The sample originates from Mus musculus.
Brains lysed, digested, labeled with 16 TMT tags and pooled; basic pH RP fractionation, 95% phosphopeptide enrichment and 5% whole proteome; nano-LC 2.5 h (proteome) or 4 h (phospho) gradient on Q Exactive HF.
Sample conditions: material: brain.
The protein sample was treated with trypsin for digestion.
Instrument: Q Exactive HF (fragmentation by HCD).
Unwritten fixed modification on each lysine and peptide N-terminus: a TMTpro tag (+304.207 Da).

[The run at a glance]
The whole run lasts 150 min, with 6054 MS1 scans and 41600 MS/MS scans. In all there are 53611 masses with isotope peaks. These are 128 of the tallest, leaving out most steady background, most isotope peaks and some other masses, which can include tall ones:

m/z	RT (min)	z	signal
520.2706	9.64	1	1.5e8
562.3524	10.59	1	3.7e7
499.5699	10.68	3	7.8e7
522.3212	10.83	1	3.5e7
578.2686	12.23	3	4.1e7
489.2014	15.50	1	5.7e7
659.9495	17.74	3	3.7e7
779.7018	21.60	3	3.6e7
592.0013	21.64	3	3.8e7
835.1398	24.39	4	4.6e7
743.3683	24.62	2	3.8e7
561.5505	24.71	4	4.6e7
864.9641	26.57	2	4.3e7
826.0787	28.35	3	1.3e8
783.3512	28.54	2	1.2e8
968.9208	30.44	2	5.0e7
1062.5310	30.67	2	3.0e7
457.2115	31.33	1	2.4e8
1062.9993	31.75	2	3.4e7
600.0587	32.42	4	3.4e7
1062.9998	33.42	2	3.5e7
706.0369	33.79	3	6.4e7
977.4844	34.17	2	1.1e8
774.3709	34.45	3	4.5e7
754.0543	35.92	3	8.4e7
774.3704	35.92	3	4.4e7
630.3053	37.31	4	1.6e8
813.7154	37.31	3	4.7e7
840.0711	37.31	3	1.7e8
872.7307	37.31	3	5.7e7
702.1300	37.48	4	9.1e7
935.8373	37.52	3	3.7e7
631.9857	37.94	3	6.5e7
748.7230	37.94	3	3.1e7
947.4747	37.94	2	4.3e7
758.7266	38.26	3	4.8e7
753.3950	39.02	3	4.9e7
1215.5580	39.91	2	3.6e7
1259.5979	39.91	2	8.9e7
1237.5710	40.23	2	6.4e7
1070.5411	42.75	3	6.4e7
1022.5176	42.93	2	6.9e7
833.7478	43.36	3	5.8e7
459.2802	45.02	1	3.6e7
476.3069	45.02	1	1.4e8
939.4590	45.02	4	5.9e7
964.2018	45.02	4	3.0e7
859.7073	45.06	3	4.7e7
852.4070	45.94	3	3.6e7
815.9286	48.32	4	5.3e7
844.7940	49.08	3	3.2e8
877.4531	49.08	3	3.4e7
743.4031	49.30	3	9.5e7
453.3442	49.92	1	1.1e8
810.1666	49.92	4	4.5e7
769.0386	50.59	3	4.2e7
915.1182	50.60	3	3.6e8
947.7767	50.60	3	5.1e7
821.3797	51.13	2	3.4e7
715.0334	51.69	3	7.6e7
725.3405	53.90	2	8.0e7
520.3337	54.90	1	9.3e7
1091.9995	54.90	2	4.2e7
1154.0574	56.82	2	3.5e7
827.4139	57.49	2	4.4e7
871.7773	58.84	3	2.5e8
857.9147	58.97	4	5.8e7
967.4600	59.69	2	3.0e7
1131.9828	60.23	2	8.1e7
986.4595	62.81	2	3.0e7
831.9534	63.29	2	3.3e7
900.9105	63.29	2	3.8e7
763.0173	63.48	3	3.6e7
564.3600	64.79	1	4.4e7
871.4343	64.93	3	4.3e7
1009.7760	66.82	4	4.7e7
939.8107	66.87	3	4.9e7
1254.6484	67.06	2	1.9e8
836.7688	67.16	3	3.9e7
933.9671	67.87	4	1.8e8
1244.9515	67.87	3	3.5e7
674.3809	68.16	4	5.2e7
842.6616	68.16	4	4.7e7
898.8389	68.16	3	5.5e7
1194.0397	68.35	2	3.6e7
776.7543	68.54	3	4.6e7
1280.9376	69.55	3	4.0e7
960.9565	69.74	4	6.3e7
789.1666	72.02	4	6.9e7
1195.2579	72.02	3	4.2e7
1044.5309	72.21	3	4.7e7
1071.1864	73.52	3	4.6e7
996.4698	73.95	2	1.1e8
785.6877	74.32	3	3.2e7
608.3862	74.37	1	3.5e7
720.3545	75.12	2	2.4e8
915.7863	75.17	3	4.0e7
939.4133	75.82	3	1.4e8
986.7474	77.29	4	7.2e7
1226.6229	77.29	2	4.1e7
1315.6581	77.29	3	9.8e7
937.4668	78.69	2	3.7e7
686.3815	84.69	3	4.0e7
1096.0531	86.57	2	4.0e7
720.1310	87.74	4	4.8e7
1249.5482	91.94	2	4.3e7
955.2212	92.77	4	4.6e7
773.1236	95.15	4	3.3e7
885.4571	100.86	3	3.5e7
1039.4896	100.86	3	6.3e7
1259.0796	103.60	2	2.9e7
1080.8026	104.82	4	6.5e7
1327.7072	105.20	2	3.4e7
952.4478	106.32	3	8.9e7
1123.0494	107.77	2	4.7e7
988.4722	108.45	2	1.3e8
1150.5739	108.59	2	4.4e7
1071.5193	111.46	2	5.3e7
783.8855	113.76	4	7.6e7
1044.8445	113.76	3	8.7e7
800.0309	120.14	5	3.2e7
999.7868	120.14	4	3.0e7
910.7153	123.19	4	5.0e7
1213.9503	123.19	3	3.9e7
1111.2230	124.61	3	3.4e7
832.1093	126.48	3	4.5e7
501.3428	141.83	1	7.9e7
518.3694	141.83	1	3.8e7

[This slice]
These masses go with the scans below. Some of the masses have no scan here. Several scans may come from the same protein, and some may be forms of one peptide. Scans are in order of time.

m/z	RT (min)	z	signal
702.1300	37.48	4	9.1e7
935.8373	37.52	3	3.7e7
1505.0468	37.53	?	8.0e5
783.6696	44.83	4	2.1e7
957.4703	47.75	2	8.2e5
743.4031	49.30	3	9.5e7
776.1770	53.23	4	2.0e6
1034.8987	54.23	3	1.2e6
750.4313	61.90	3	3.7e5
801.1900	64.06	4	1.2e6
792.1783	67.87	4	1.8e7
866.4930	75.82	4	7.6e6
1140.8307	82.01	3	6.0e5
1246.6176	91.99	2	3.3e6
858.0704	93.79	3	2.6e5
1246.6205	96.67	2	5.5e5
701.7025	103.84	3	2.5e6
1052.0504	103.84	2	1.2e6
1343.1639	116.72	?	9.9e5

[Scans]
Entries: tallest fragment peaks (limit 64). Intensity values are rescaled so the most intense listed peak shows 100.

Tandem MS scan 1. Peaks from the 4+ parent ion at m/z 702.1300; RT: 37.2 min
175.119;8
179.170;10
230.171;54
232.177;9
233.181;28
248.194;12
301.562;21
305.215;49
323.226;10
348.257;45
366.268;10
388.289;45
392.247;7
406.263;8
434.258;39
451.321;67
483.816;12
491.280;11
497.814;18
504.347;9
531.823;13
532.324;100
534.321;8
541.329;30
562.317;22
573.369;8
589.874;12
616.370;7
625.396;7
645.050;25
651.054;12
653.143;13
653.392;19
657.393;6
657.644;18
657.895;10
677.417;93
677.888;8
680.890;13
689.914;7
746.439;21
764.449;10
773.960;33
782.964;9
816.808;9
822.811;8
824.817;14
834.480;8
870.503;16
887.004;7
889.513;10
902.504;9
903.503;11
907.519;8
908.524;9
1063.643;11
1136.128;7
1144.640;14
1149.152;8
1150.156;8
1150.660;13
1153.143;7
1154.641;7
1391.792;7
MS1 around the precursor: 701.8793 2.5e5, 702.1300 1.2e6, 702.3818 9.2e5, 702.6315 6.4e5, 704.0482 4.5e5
Top hit: EGAKS[+79.9663]PAEAKS[+79.9663]PEK
Match confidence: 0.99
Source protein: Neurofilament heavy polypeptide (Nefh, P19246)
Assigned peaks:
532.324: b5-H3PO4 2+
677.417: y3
451.321: y1
305.215: cleaved tag
434.258: b1
773.960: y9-H3PO4 2+
562.317: b3
746.439: y4-H3PO4
497.814: b4 2+
680.890: b8-H3PO4 2+
589.874: y5-H3PO4 2+
491.280: b2
1063.643: b5-H3PO4
504.347: internal-AK
406.263: a1
534.321: a3
625.396: y6-H3PO4 2+
689.914: y7-H3PO4 2+
616.370: b7-H3PO4 2+

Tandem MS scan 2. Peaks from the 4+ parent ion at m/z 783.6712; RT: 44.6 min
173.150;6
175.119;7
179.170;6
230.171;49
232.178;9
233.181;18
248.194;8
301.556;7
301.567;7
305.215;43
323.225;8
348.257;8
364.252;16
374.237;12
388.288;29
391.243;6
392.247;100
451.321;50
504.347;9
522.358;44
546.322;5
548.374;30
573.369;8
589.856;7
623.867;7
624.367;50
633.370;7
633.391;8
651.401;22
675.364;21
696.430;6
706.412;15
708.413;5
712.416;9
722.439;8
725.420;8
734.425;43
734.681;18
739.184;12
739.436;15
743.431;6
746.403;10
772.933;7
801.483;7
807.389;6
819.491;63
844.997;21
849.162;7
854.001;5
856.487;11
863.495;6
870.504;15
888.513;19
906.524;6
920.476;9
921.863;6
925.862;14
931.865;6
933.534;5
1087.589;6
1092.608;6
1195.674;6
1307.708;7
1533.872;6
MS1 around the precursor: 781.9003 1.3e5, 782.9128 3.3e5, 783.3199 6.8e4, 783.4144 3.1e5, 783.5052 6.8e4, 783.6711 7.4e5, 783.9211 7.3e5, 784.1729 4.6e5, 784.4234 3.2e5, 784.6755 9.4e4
Top hit: SPGEAKS[+79.9663]PAEAKS[+79.9663]PAEAK
Match confidence: 0.99
Source protein: Neurofilament heavy polypeptide (Nefh, P19246)
Assigned peaks:
392.247: b1
819.491: y5
624.367: b7-H3PO4 2+
451.321: y1
522.358: y2
305.215: cleaved tag
651.401: y3
844.997: y11-H3PO4 2+
675.364: b4
888.513: y6-H3PO4
364.252: a1
746.403: b5
504.347: y2-H2O
633.391: y3-H2O
722.439: y4
589.856: b6 2+
801.483: y5-H2O
772.933: b10-H3PO4 2+
696.430: y8-H3PO4 2+
546.322: b3
708.413: b9-H3PO4 2+

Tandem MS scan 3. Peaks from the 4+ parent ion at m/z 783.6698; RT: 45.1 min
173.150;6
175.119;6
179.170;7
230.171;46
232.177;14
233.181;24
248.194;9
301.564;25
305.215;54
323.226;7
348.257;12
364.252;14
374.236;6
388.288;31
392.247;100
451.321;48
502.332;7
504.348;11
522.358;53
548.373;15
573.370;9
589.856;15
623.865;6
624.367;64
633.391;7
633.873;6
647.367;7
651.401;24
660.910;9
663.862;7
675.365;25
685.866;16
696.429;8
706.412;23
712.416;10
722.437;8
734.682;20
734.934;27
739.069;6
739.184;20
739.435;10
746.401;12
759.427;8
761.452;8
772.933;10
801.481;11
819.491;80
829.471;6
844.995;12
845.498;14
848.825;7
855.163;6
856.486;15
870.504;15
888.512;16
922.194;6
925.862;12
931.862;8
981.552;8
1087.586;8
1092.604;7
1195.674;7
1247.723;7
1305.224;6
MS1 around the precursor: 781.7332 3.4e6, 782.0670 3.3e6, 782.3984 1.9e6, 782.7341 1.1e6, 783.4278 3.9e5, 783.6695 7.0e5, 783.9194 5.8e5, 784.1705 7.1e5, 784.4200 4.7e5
Same precursor as scan 2. The peaks in common include scan 2's b4, b5, b6 2+, y1, y2, y3, y4 and y5.
Top hit: SPGEAKS[+79.9663]PAEAKS[+79.9663]PAEAK
Match confidence: 0.99
Source protein: Neurofilament heavy polypeptide (Nefh, P19246)
Assigned peaks:
392.247: b1
819.491: y5
624.367: b7-H3PO4 2+
305.215: cleaved tag
522.358: y2
451.321: y1
675.365: b4
651.401: y3
888.512: y6-H3PO4
589.856: b6 2+
845.498: y11-H3PO4 2+ isotope
364.252: a1
746.401: b5
844.995: y11-H3PO4 2+
801.481: y5-H2O
504.348: y2-H2O
772.933: b10-H3PO4 2+
660.910: y7-H3PO4 2+
722.437: y4
696.429: y8-H3PO4 2+
633.391: y3-H2O
1247.723: b7-H3PO4
647.367: a4

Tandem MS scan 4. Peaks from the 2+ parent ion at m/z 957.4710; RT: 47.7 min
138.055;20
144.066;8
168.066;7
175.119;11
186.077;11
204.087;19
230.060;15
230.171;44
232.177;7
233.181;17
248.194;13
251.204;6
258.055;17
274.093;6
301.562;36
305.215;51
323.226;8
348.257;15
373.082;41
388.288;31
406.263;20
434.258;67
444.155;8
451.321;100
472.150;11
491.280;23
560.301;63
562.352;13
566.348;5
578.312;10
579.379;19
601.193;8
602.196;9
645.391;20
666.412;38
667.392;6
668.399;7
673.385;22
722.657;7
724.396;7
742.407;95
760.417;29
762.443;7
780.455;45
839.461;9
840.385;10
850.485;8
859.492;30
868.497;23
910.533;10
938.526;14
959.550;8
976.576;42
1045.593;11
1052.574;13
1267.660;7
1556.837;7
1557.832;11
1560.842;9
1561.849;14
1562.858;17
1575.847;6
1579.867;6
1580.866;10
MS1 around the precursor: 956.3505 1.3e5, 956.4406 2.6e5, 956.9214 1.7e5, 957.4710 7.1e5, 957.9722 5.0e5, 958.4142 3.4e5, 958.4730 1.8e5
Top hit: EGS[+79.9663]LS[+79.9663]PVNSQK
Match confidence: 0.99
Source protein: E3 ubiquitin-protein ligase HECW1 (Hecw1, Q8K4P8)
Assigned peaks:
451.321: y1
434.258: b1
560.301: b3-H3PO4
305.215: cleaved tag
780.455: y4
976.576: y6
666.412: y3
491.280: b2
673.385: b4-H3PO4
406.263: a1
579.379: y2
562.352: y2-NH3
1045.593: y7-H3PO4
840.385: b5-H3PO4
959.550: y6-NH3
762.443: y4-H2O

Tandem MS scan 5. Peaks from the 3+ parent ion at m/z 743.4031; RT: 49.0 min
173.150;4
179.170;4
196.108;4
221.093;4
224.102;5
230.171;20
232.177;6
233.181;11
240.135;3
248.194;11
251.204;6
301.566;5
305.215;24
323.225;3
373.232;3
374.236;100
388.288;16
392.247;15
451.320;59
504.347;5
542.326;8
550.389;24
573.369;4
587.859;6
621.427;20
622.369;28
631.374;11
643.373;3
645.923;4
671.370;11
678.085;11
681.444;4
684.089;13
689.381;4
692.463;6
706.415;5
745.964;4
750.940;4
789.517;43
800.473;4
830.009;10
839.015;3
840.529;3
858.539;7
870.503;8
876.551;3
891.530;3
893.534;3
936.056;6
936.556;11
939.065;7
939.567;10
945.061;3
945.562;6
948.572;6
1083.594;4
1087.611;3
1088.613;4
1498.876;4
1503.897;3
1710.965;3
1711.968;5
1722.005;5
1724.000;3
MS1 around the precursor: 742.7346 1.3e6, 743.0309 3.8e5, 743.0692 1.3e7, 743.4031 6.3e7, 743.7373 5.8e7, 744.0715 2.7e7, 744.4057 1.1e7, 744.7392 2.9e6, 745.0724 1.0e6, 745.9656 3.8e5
Top hit: S[+79.9663]PAEAKS[+79.9663]PAAVK
Match confidence: 0.99
Source protein: Neurofilament heavy polypeptide (Nefh, P19246)
Assigned peaks:
451.320: y1
789.517: y5
305.215: cleaved tag
550.389: y2
621.427: y3
671.370: b4-H3PO4
830.009: y11-H3PO4 2+
542.326: b3-H3PO4
858.539: y6-H3PO4
692.463: y4
587.859: b6-H3PO4 2+
645.923: y7-H3PO4 2+
681.444: y8-H3PO4 2+
745.964: y9-H3PO4 2+
240.135: internal-PAA

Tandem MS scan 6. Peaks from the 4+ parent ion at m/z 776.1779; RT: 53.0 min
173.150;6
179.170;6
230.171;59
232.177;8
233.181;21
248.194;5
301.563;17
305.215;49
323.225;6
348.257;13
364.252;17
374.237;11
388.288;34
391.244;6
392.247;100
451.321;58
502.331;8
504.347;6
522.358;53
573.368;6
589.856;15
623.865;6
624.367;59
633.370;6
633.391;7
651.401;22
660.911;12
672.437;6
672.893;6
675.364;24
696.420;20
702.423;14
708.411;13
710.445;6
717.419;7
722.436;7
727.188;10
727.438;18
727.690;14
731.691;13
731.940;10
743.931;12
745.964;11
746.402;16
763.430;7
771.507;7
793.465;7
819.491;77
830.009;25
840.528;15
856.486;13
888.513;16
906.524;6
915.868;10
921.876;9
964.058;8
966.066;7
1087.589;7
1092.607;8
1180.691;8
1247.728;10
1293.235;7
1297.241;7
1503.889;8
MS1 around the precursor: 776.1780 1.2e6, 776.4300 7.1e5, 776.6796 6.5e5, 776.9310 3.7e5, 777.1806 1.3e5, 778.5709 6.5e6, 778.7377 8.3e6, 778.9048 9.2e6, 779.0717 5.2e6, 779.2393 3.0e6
Top hit: SPGEAKS[+79.9663]PAAVKS[+79.9663]PAEAK
Match confidence: 0.99
Source protein: Neurofilament heavy polypeptide (Nefh, P19246)
Assigned peaks:
392.247: b1
819.491: y5
624.367: b7-H3PO4 2+
451.321: y1
522.358: y2
305.215: cleaved tag
830.009: y11-H3PO4 2+
675.364: b4
651.401: y3
364.252: a1
888.513: y6-H3PO4
746.402: b5
589.856: b6 2+
708.411: b9-H3PO4 2+
743.931: b10-H3PO4 2+
660.911: y7-H3PO4 2+
745.964: y9-H3PO4 2+
1247.728: b7-H3PO4
793.465: b11-H3PO4 2+
722.436: y4
633.391: y3-H2O
771.507: internal-PAAVK
710.445: y8-H3PO4 2+
504.347: y2-H2O
672.893: b8-H3PO4 2+

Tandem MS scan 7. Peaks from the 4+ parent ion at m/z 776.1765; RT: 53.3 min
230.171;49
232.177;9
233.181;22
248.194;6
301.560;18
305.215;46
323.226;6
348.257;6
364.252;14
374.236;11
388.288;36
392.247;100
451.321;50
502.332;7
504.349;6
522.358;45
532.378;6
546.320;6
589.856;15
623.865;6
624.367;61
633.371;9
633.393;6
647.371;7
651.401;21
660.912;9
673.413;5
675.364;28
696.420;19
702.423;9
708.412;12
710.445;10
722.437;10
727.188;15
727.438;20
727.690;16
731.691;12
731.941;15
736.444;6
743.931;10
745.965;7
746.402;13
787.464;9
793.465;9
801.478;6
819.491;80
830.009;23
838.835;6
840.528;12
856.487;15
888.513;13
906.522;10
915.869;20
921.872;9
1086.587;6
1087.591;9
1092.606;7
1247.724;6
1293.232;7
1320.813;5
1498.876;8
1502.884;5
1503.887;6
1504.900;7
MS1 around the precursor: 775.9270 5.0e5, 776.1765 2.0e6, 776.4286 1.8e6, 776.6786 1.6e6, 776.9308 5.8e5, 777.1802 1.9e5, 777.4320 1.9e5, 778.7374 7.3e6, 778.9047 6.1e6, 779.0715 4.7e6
The same precursor as scan 6 and at about the same time. Shared peaks include that scan's b4, b5, b6 2+, y1, y2, y3, y4 and y5.
Top hit: SPGEAKS[+79.9663]PAAVKS[+79.9663]PAEAK
Match confidence: 0.99
Source protein: Neurofilament heavy polypeptide (Nefh, P19246)
Assigned peaks:
392.247: b1
819.491: y5
624.367: b7-H3PO4 2+
451.321: y1
305.215: cleaved tag
522.358: y2
675.364: b4
830.009: y11-H3PO4 2+
651.401: y3
589.856: b6 2+
364.252: a1
746.402: b5
888.513: y6-H3PO4
708.412: b9-H3PO4 2+
722.437: y4
743.931: b10-H3PO4 2+
710.445: y8-H3PO4 2+
793.465: b11-H3PO4 2+
660.912: y7-H3PO4 2+
787.464: internal-PGEAK
745.965: y9-H3PO4 2+
647.371: a4
546.320: b3
504.349: y2-H2O
633.393: y3-H2O
1247.724: b7-H3PO4
801.478: y5-H2O
532.378: internal-VK
1320.813: y7-H3PO4

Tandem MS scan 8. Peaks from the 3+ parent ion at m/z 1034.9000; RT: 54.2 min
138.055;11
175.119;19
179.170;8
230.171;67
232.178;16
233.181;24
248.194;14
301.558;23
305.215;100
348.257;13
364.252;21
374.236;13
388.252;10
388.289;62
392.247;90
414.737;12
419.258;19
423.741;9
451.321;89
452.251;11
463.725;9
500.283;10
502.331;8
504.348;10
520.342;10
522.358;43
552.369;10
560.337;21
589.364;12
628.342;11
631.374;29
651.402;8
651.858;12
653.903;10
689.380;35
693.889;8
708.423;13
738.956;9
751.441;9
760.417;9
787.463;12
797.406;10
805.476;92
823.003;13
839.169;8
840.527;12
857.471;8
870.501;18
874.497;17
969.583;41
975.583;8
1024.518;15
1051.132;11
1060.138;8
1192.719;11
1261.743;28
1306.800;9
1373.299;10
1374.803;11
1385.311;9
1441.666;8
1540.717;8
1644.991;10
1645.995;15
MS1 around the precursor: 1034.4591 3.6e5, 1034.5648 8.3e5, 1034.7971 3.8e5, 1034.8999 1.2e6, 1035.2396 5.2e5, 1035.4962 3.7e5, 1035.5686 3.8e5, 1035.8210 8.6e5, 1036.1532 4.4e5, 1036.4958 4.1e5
Top hit: SPAEAKS[+79.9663]PAAVKS[+79.9663]PGEAK picked at isotope +1
Match confidence: 0.99
Source protein: Neurofilament heavy polypeptide (Nefh, P19246)
Assigned peaks:
305.215: cleaved tag
805.476: y5
392.247: b1
451.321: y1
522.358: y2
689.380: b4
631.374: b7-H3PO4 2+
1261.743: b7-H3PO4
560.337: b3
364.252: a1
874.497: y6-H3PO4
1645.995: y11-H3PO4 isotope
708.423: y4
823.003: y11-H3PO4 2+
787.463: y5-H2O
1192.719: b6
504.348: y2-H2O
1644.991: y11-H3PO4
653.903: y7-H3PO4 2+
760.417: b5
1306.800: y7-H3PO4
738.956: y9-H3PO4 2+
693.889: y7-H2O 2+
651.402: y3

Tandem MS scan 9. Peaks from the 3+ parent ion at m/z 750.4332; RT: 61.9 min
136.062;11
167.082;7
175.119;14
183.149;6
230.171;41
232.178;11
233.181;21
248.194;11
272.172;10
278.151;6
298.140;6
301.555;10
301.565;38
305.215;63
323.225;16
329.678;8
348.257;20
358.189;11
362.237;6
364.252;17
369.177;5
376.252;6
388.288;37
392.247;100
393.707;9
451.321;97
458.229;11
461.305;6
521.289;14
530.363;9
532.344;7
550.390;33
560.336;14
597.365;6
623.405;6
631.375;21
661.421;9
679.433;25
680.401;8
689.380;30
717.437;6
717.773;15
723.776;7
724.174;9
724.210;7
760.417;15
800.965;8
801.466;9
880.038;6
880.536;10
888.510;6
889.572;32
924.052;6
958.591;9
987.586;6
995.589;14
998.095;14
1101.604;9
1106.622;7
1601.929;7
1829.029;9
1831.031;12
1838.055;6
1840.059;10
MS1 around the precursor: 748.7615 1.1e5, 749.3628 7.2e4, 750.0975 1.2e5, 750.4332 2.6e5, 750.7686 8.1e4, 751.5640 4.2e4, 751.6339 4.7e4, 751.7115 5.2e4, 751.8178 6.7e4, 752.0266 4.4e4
Top hit: SPAEAKS[+79.9663]PIEVK picked at isotope +1
Match confidence: 0.99
Source protein: Neurofilament heavy polypeptide (Nefh, P19246)
Assigned peaks:
392.247: b1
451.321: y1
305.215: cleaved tag
550.390: y2
889.572: y5
689.380: b4
679.433: y3
631.375: b7-H3PO4 2+
364.252: a1
760.417: b5
717.773: precursor-H3PO4 3+ isotope
560.336: b3
880.536: y11-H3PO4 2+ isotope
661.421: y3-H2O
958.591: y6-H3PO4
801.466: b10-H3PO4 2+ isotope
800.965: b10-H3PO4 2+
532.344: a3
298.140: internal-PAE
717.437: precursor-H3PO4 3+
461.305: a2
880.038: y11-H3PO4 2+
369.177: internal-PAEA

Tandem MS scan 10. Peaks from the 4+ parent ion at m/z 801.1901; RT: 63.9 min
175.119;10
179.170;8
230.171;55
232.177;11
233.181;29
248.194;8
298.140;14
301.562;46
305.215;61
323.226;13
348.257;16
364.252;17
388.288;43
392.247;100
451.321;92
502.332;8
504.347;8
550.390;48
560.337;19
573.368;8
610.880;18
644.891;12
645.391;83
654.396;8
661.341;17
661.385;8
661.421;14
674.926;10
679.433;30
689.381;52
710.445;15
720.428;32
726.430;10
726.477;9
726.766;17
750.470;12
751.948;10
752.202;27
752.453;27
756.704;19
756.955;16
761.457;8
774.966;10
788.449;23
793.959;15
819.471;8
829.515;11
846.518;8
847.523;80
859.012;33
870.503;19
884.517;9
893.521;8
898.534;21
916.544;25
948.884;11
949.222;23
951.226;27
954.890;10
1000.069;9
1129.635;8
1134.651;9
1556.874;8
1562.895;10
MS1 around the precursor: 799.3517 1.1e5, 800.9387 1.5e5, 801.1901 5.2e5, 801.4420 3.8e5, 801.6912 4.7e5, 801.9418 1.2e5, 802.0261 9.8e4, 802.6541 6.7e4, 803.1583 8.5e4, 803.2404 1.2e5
Top hit: SPAEVKS[+79.9663]PAEAKS[+79.9663]PAEVK
Match confidence: 0.99
Source protein: Neurofilament heavy polypeptide (Nefh, P19246)
Assigned peaks:
392.247: b1
451.321: y1
645.391: b7-H3PO4 2+
847.523: y5
305.215: cleaved tag
689.381: b4
550.390: y2
859.012: y11-H3PO4 2+
679.433: y3
916.544: y6-H3PO4
788.449: b5
560.337: b3
610.880: b6 2+
661.341: y12 3+
364.252: a1
710.445: y8-H3PO4 2+
793.959: b10-H3PO4 2+
661.421: y3-H2O
298.140: internal-PAE
750.470: y4
829.515: y5-H2O
774.966: y9-H3PO4 2+
674.926: y7-H3PO4 2+
504.347: internal-AK
661.385: a4

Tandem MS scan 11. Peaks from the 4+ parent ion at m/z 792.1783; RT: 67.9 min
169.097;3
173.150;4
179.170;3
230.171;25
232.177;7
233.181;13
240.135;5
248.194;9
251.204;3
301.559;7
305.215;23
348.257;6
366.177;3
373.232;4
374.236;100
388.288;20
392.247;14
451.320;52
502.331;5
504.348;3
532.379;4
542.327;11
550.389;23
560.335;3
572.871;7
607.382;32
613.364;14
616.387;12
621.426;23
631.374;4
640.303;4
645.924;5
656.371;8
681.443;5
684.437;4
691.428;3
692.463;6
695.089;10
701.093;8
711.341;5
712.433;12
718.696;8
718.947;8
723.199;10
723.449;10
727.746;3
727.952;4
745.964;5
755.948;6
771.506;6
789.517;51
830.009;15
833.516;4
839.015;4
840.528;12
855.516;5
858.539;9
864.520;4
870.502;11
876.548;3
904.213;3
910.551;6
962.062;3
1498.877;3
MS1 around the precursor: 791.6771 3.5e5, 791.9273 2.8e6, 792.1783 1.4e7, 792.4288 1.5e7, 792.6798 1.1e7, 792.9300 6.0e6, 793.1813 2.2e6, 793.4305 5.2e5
Top hit: no reliable match

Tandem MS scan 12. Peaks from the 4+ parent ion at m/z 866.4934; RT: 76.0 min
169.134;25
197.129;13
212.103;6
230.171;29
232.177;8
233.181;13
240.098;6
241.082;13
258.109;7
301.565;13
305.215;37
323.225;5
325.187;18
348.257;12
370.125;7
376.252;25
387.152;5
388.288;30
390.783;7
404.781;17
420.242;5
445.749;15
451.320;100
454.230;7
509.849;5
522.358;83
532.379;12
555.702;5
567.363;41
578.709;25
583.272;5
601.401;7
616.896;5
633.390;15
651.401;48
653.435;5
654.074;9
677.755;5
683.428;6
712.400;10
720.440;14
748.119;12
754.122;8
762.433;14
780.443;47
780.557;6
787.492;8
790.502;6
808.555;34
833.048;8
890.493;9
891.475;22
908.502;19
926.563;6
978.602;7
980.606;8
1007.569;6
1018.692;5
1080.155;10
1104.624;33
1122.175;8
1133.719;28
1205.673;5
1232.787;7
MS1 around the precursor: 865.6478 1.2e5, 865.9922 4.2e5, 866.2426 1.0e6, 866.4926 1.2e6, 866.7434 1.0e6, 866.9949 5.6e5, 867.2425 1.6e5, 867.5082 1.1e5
Top hit: AKPLDVKS[+79.9663]PEAQTPVQEEAK picked at isotope +1
Match confidence: 0.99
Source protein: Neurofilament heavy polypeptide (Nefh, P19246)
Assigned peaks:
451.320: y1
522.358: y2
651.401: y3
780.443: y4
567.363: b5 2+
305.215: cleaved tag
808.555: b2
1104.624: y7
1133.719: b5
376.252: b1
169.134: internal-PV-CO
891.475: y5-NH3
908.502: y5
325.187: internal-PVQ
404.781: b2 2+
445.749: y5-H2O 2+
633.390: y3-H2O
762.433: y4-H2O
197.129: internal-PV
348.257: a1
532.379: internal-VK
1080.155: b12-H3PO4 2+
890.493: y5-H2O
833.048: b7 2+
980.606: b10-H3PO4 2+
258.109: internal-QE
454.230: internal-PVQE
1232.787: b6
780.557: a2
240.098: internal-QE-H2O
1007.569: y6
387.152: internal-QEE
1018.692: b4
616.896: b6 2+
583.272: internal-PVQEE
555.702: b7 3+
509.849: b4 2+
1205.673: y8

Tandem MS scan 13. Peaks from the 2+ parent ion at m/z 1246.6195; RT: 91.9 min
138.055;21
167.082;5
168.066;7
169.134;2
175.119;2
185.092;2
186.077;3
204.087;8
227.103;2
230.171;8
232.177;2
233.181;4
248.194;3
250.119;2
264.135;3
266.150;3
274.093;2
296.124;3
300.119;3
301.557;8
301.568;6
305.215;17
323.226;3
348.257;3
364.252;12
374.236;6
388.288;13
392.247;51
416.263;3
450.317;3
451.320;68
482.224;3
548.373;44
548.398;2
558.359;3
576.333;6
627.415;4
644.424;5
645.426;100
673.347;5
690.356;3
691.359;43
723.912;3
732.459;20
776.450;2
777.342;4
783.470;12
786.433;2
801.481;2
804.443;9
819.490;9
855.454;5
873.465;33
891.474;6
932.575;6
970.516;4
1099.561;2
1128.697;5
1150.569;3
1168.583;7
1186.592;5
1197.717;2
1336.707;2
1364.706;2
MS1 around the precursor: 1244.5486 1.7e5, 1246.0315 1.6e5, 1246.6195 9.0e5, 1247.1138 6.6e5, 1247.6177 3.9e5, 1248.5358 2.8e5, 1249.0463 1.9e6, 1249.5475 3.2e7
Top hit: SPSDLS[+79.9663]PES[+79.9663]PVLSSPPK
Match confidence: 0.99
Source protein: Stathmin-3 (Stmn3, O70166)
Assigned peaks:
645.426: y3
451.320: y1
392.247: b1
548.373: y2
691.359: b4
873.465: b6-H3PO4
732.459: y4
305.215: cleaved tag
364.252: a1
819.490: y5
804.443: b5
932.575: y6
576.333: b3
673.347: b4-H2O
167.082: internal-PS-H2O
1128.697: y8
627.415: y3-H2O
970.516: b7-H3PO4
300.119: internal-PSD
801.481: y5-H2O
786.433: b5-H2O
776.450: a5
227.103: internal-PE
1099.561: b8-H3PO4
185.092: internal-PS
1197.717: y9-H3PO4

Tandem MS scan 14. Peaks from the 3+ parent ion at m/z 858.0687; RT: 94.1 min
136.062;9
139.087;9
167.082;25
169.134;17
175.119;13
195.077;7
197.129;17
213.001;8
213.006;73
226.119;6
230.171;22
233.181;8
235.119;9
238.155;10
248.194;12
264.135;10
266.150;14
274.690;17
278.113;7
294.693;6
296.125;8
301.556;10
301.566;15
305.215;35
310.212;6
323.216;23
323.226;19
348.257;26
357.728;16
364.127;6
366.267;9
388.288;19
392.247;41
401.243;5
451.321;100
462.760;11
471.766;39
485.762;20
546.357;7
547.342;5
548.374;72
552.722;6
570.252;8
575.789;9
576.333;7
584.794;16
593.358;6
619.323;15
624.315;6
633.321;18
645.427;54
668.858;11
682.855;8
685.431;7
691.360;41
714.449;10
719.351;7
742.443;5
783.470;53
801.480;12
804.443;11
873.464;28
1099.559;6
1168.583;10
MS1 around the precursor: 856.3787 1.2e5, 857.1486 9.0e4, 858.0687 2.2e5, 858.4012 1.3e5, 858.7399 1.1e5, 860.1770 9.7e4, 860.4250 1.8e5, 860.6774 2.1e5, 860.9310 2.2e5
Compared with scan 13, the neutral mass is about 79.96 Da heavier. Shared peaks include scan 13's b1, b3, b4, b5, y1, y2 and y3.
Top hit: SPSDLS[+79.9663]PES[+79.9663]PVLSS[+79.9663]PPK
Match confidence: 0.98
Source protein: Stathmin-3 (Stmn3, O70166)
Assigned peaks:
451.321: y1
548.374: y2
645.427: y3
392.247: b1
691.360: b4
305.215: cleaved tag
873.464: b6-H3PO4
323.216: y3 2+
274.690: y2 2+
357.728: y4-H3PO4 2+
801.480: y5-H3PO4
804.443: b5
714.449: y4-H3PO4
576.333: b3
1099.559: b8-H3PO4
310.212: internal-PVL
364.127: internal-S[+79.9663]PV
401.243: y5-H3PO4 2+

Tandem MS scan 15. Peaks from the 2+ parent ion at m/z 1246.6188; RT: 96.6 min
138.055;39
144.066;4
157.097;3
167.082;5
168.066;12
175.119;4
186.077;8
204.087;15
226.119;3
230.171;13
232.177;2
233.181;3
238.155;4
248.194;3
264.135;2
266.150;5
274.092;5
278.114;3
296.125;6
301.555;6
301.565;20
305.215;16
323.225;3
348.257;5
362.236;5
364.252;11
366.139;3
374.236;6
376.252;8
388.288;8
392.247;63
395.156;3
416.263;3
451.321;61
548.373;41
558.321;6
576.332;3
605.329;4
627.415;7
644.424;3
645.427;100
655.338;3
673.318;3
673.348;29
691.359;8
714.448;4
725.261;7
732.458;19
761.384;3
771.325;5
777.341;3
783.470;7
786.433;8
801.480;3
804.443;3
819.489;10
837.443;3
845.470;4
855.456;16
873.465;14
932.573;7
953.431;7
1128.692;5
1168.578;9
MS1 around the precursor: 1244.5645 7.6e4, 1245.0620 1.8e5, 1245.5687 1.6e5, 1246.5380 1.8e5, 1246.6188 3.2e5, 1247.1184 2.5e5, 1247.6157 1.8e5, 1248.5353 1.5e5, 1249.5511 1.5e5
The same precursor as scan 13, but 5 min later. Recurring here: that scan's b5, y1, y2, y3, y4, y5, y6 and y8.
Top hit: SPSDLS[+79.9663]PES[+79.9663]PVLSSPPK
Match confidence: 0.95
Source protein: Stathmin-3 (Stmn3, O70166)
Assigned peaks:
645.427: y3
392.247: b1
451.321: y1
548.373: y2
673.348: b4-H2O
732.458: y4
305.215: cleaved tag
873.465: b6-H3PO4
364.252: a1
819.489: y5
691.359: b4
786.433: b5-H2O
627.415: y3-H2O
953.431: b6-H2O
932.573: y6
558.321: b3-H2O
1128.692: y8
714.448: y4-H2O
801.480: y5-H2O
804.443: b5
576.332: b3

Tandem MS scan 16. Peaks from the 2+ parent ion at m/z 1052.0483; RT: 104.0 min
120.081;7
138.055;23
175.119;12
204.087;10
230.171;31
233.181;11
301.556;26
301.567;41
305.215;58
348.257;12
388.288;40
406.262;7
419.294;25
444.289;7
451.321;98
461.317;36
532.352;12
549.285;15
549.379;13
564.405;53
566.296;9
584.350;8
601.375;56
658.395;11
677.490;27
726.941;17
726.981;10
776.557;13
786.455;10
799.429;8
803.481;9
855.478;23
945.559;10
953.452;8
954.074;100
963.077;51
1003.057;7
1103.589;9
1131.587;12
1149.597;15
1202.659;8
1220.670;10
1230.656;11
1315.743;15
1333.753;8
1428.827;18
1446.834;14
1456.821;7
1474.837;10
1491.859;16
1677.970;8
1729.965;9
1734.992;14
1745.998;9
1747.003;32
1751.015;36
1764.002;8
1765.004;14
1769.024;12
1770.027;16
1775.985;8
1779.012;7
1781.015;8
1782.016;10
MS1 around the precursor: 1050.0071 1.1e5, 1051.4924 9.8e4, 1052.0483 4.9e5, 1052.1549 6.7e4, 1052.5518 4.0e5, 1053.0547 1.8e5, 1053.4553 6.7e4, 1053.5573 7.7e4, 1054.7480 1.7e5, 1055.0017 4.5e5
Top hit: RAS[+79.9663]GQS[+79.9663]FEVILK
Match confidence: 0.99
Source protein: Stathmin-3 (Stmn3, O70166)
Assigned peaks:
451.321: y1
305.215: cleaved tag
601.375: b3-H3PO4
564.405: y2
461.317: b1
677.490: y3
776.557: y4
532.352: b2
658.395: b4-H3PO4
786.455: b5-H3PO4
953.452: b6-H3PO4
1003.057: precursor-H3PO4 2+
120.081: immonium F

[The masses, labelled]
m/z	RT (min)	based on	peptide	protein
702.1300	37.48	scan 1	EGAKS[+79.9663]PAEAKS[+79.9663]PEK	Nefh
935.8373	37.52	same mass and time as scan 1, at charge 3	EGAKS[+79.9663]PAEAKS[+79.9663]PEK	Nefh
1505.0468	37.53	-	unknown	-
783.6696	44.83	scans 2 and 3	SPGEAKS[+79.9663]PAEAKS[+79.9663]PAEAK	Nefh
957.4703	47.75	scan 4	EGS[+79.9663]LS[+79.9663]PVNSQK	Hecw1
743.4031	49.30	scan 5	S[+79.9663]PAEAKS[+79.9663]PAAVK	Nefh
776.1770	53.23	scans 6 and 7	SPGEAKS[+79.9663]PAAVKS[+79.9663]PAEAK	Nefh
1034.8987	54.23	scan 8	SPAEAKS[+79.9663]PAAVKS[+79.9663]PGEAK picked at isotope +1	Nefh
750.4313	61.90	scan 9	SPAEAKS[+79.9663]PIEVK picked at isotope +1	Nefh
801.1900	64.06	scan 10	SPAEVKS[+79.9663]PAEAKS[+79.9663]PAEVK	Nefh
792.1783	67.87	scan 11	unknown	-
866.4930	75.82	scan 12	AKPLDVKS[+79.9663]PEAQTPVQEEAK picked at isotope +1	Nefh
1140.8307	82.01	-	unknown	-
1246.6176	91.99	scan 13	SPSDLS[+79.9663]PES[+79.9663]PVLSSPPK	Stmn3
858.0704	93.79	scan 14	SPSDLS[+79.9663]PES[+79.9663]PVLSS[+79.9663]PPK	Stmn3
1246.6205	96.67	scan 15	SPSDLS[+79.9663]PES[+79.9663]PVLSSPPK	Stmn3
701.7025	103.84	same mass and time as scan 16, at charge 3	RAS[+79.9663]GQS[+79.9663]FEVILK	Stmn3
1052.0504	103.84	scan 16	RAS[+79.9663]GQS[+79.9663]FEVILK	Stmn3
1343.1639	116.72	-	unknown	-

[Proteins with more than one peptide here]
- Scans 1, 2, 3, 5, 6, 7, 8, 9, 10 and 12: 8 peptides of Neurofilament heavy polypeptide (Nefh, P19246). These scans cover residues 697-768, 779-792 and 827-846 of its 1090 residues.
- Scans 13, 14, 15 and 16: 2 peptides of Stathmin-3 (Stmn3, O70166). These scans cover residues 48-76 of its 180 residues.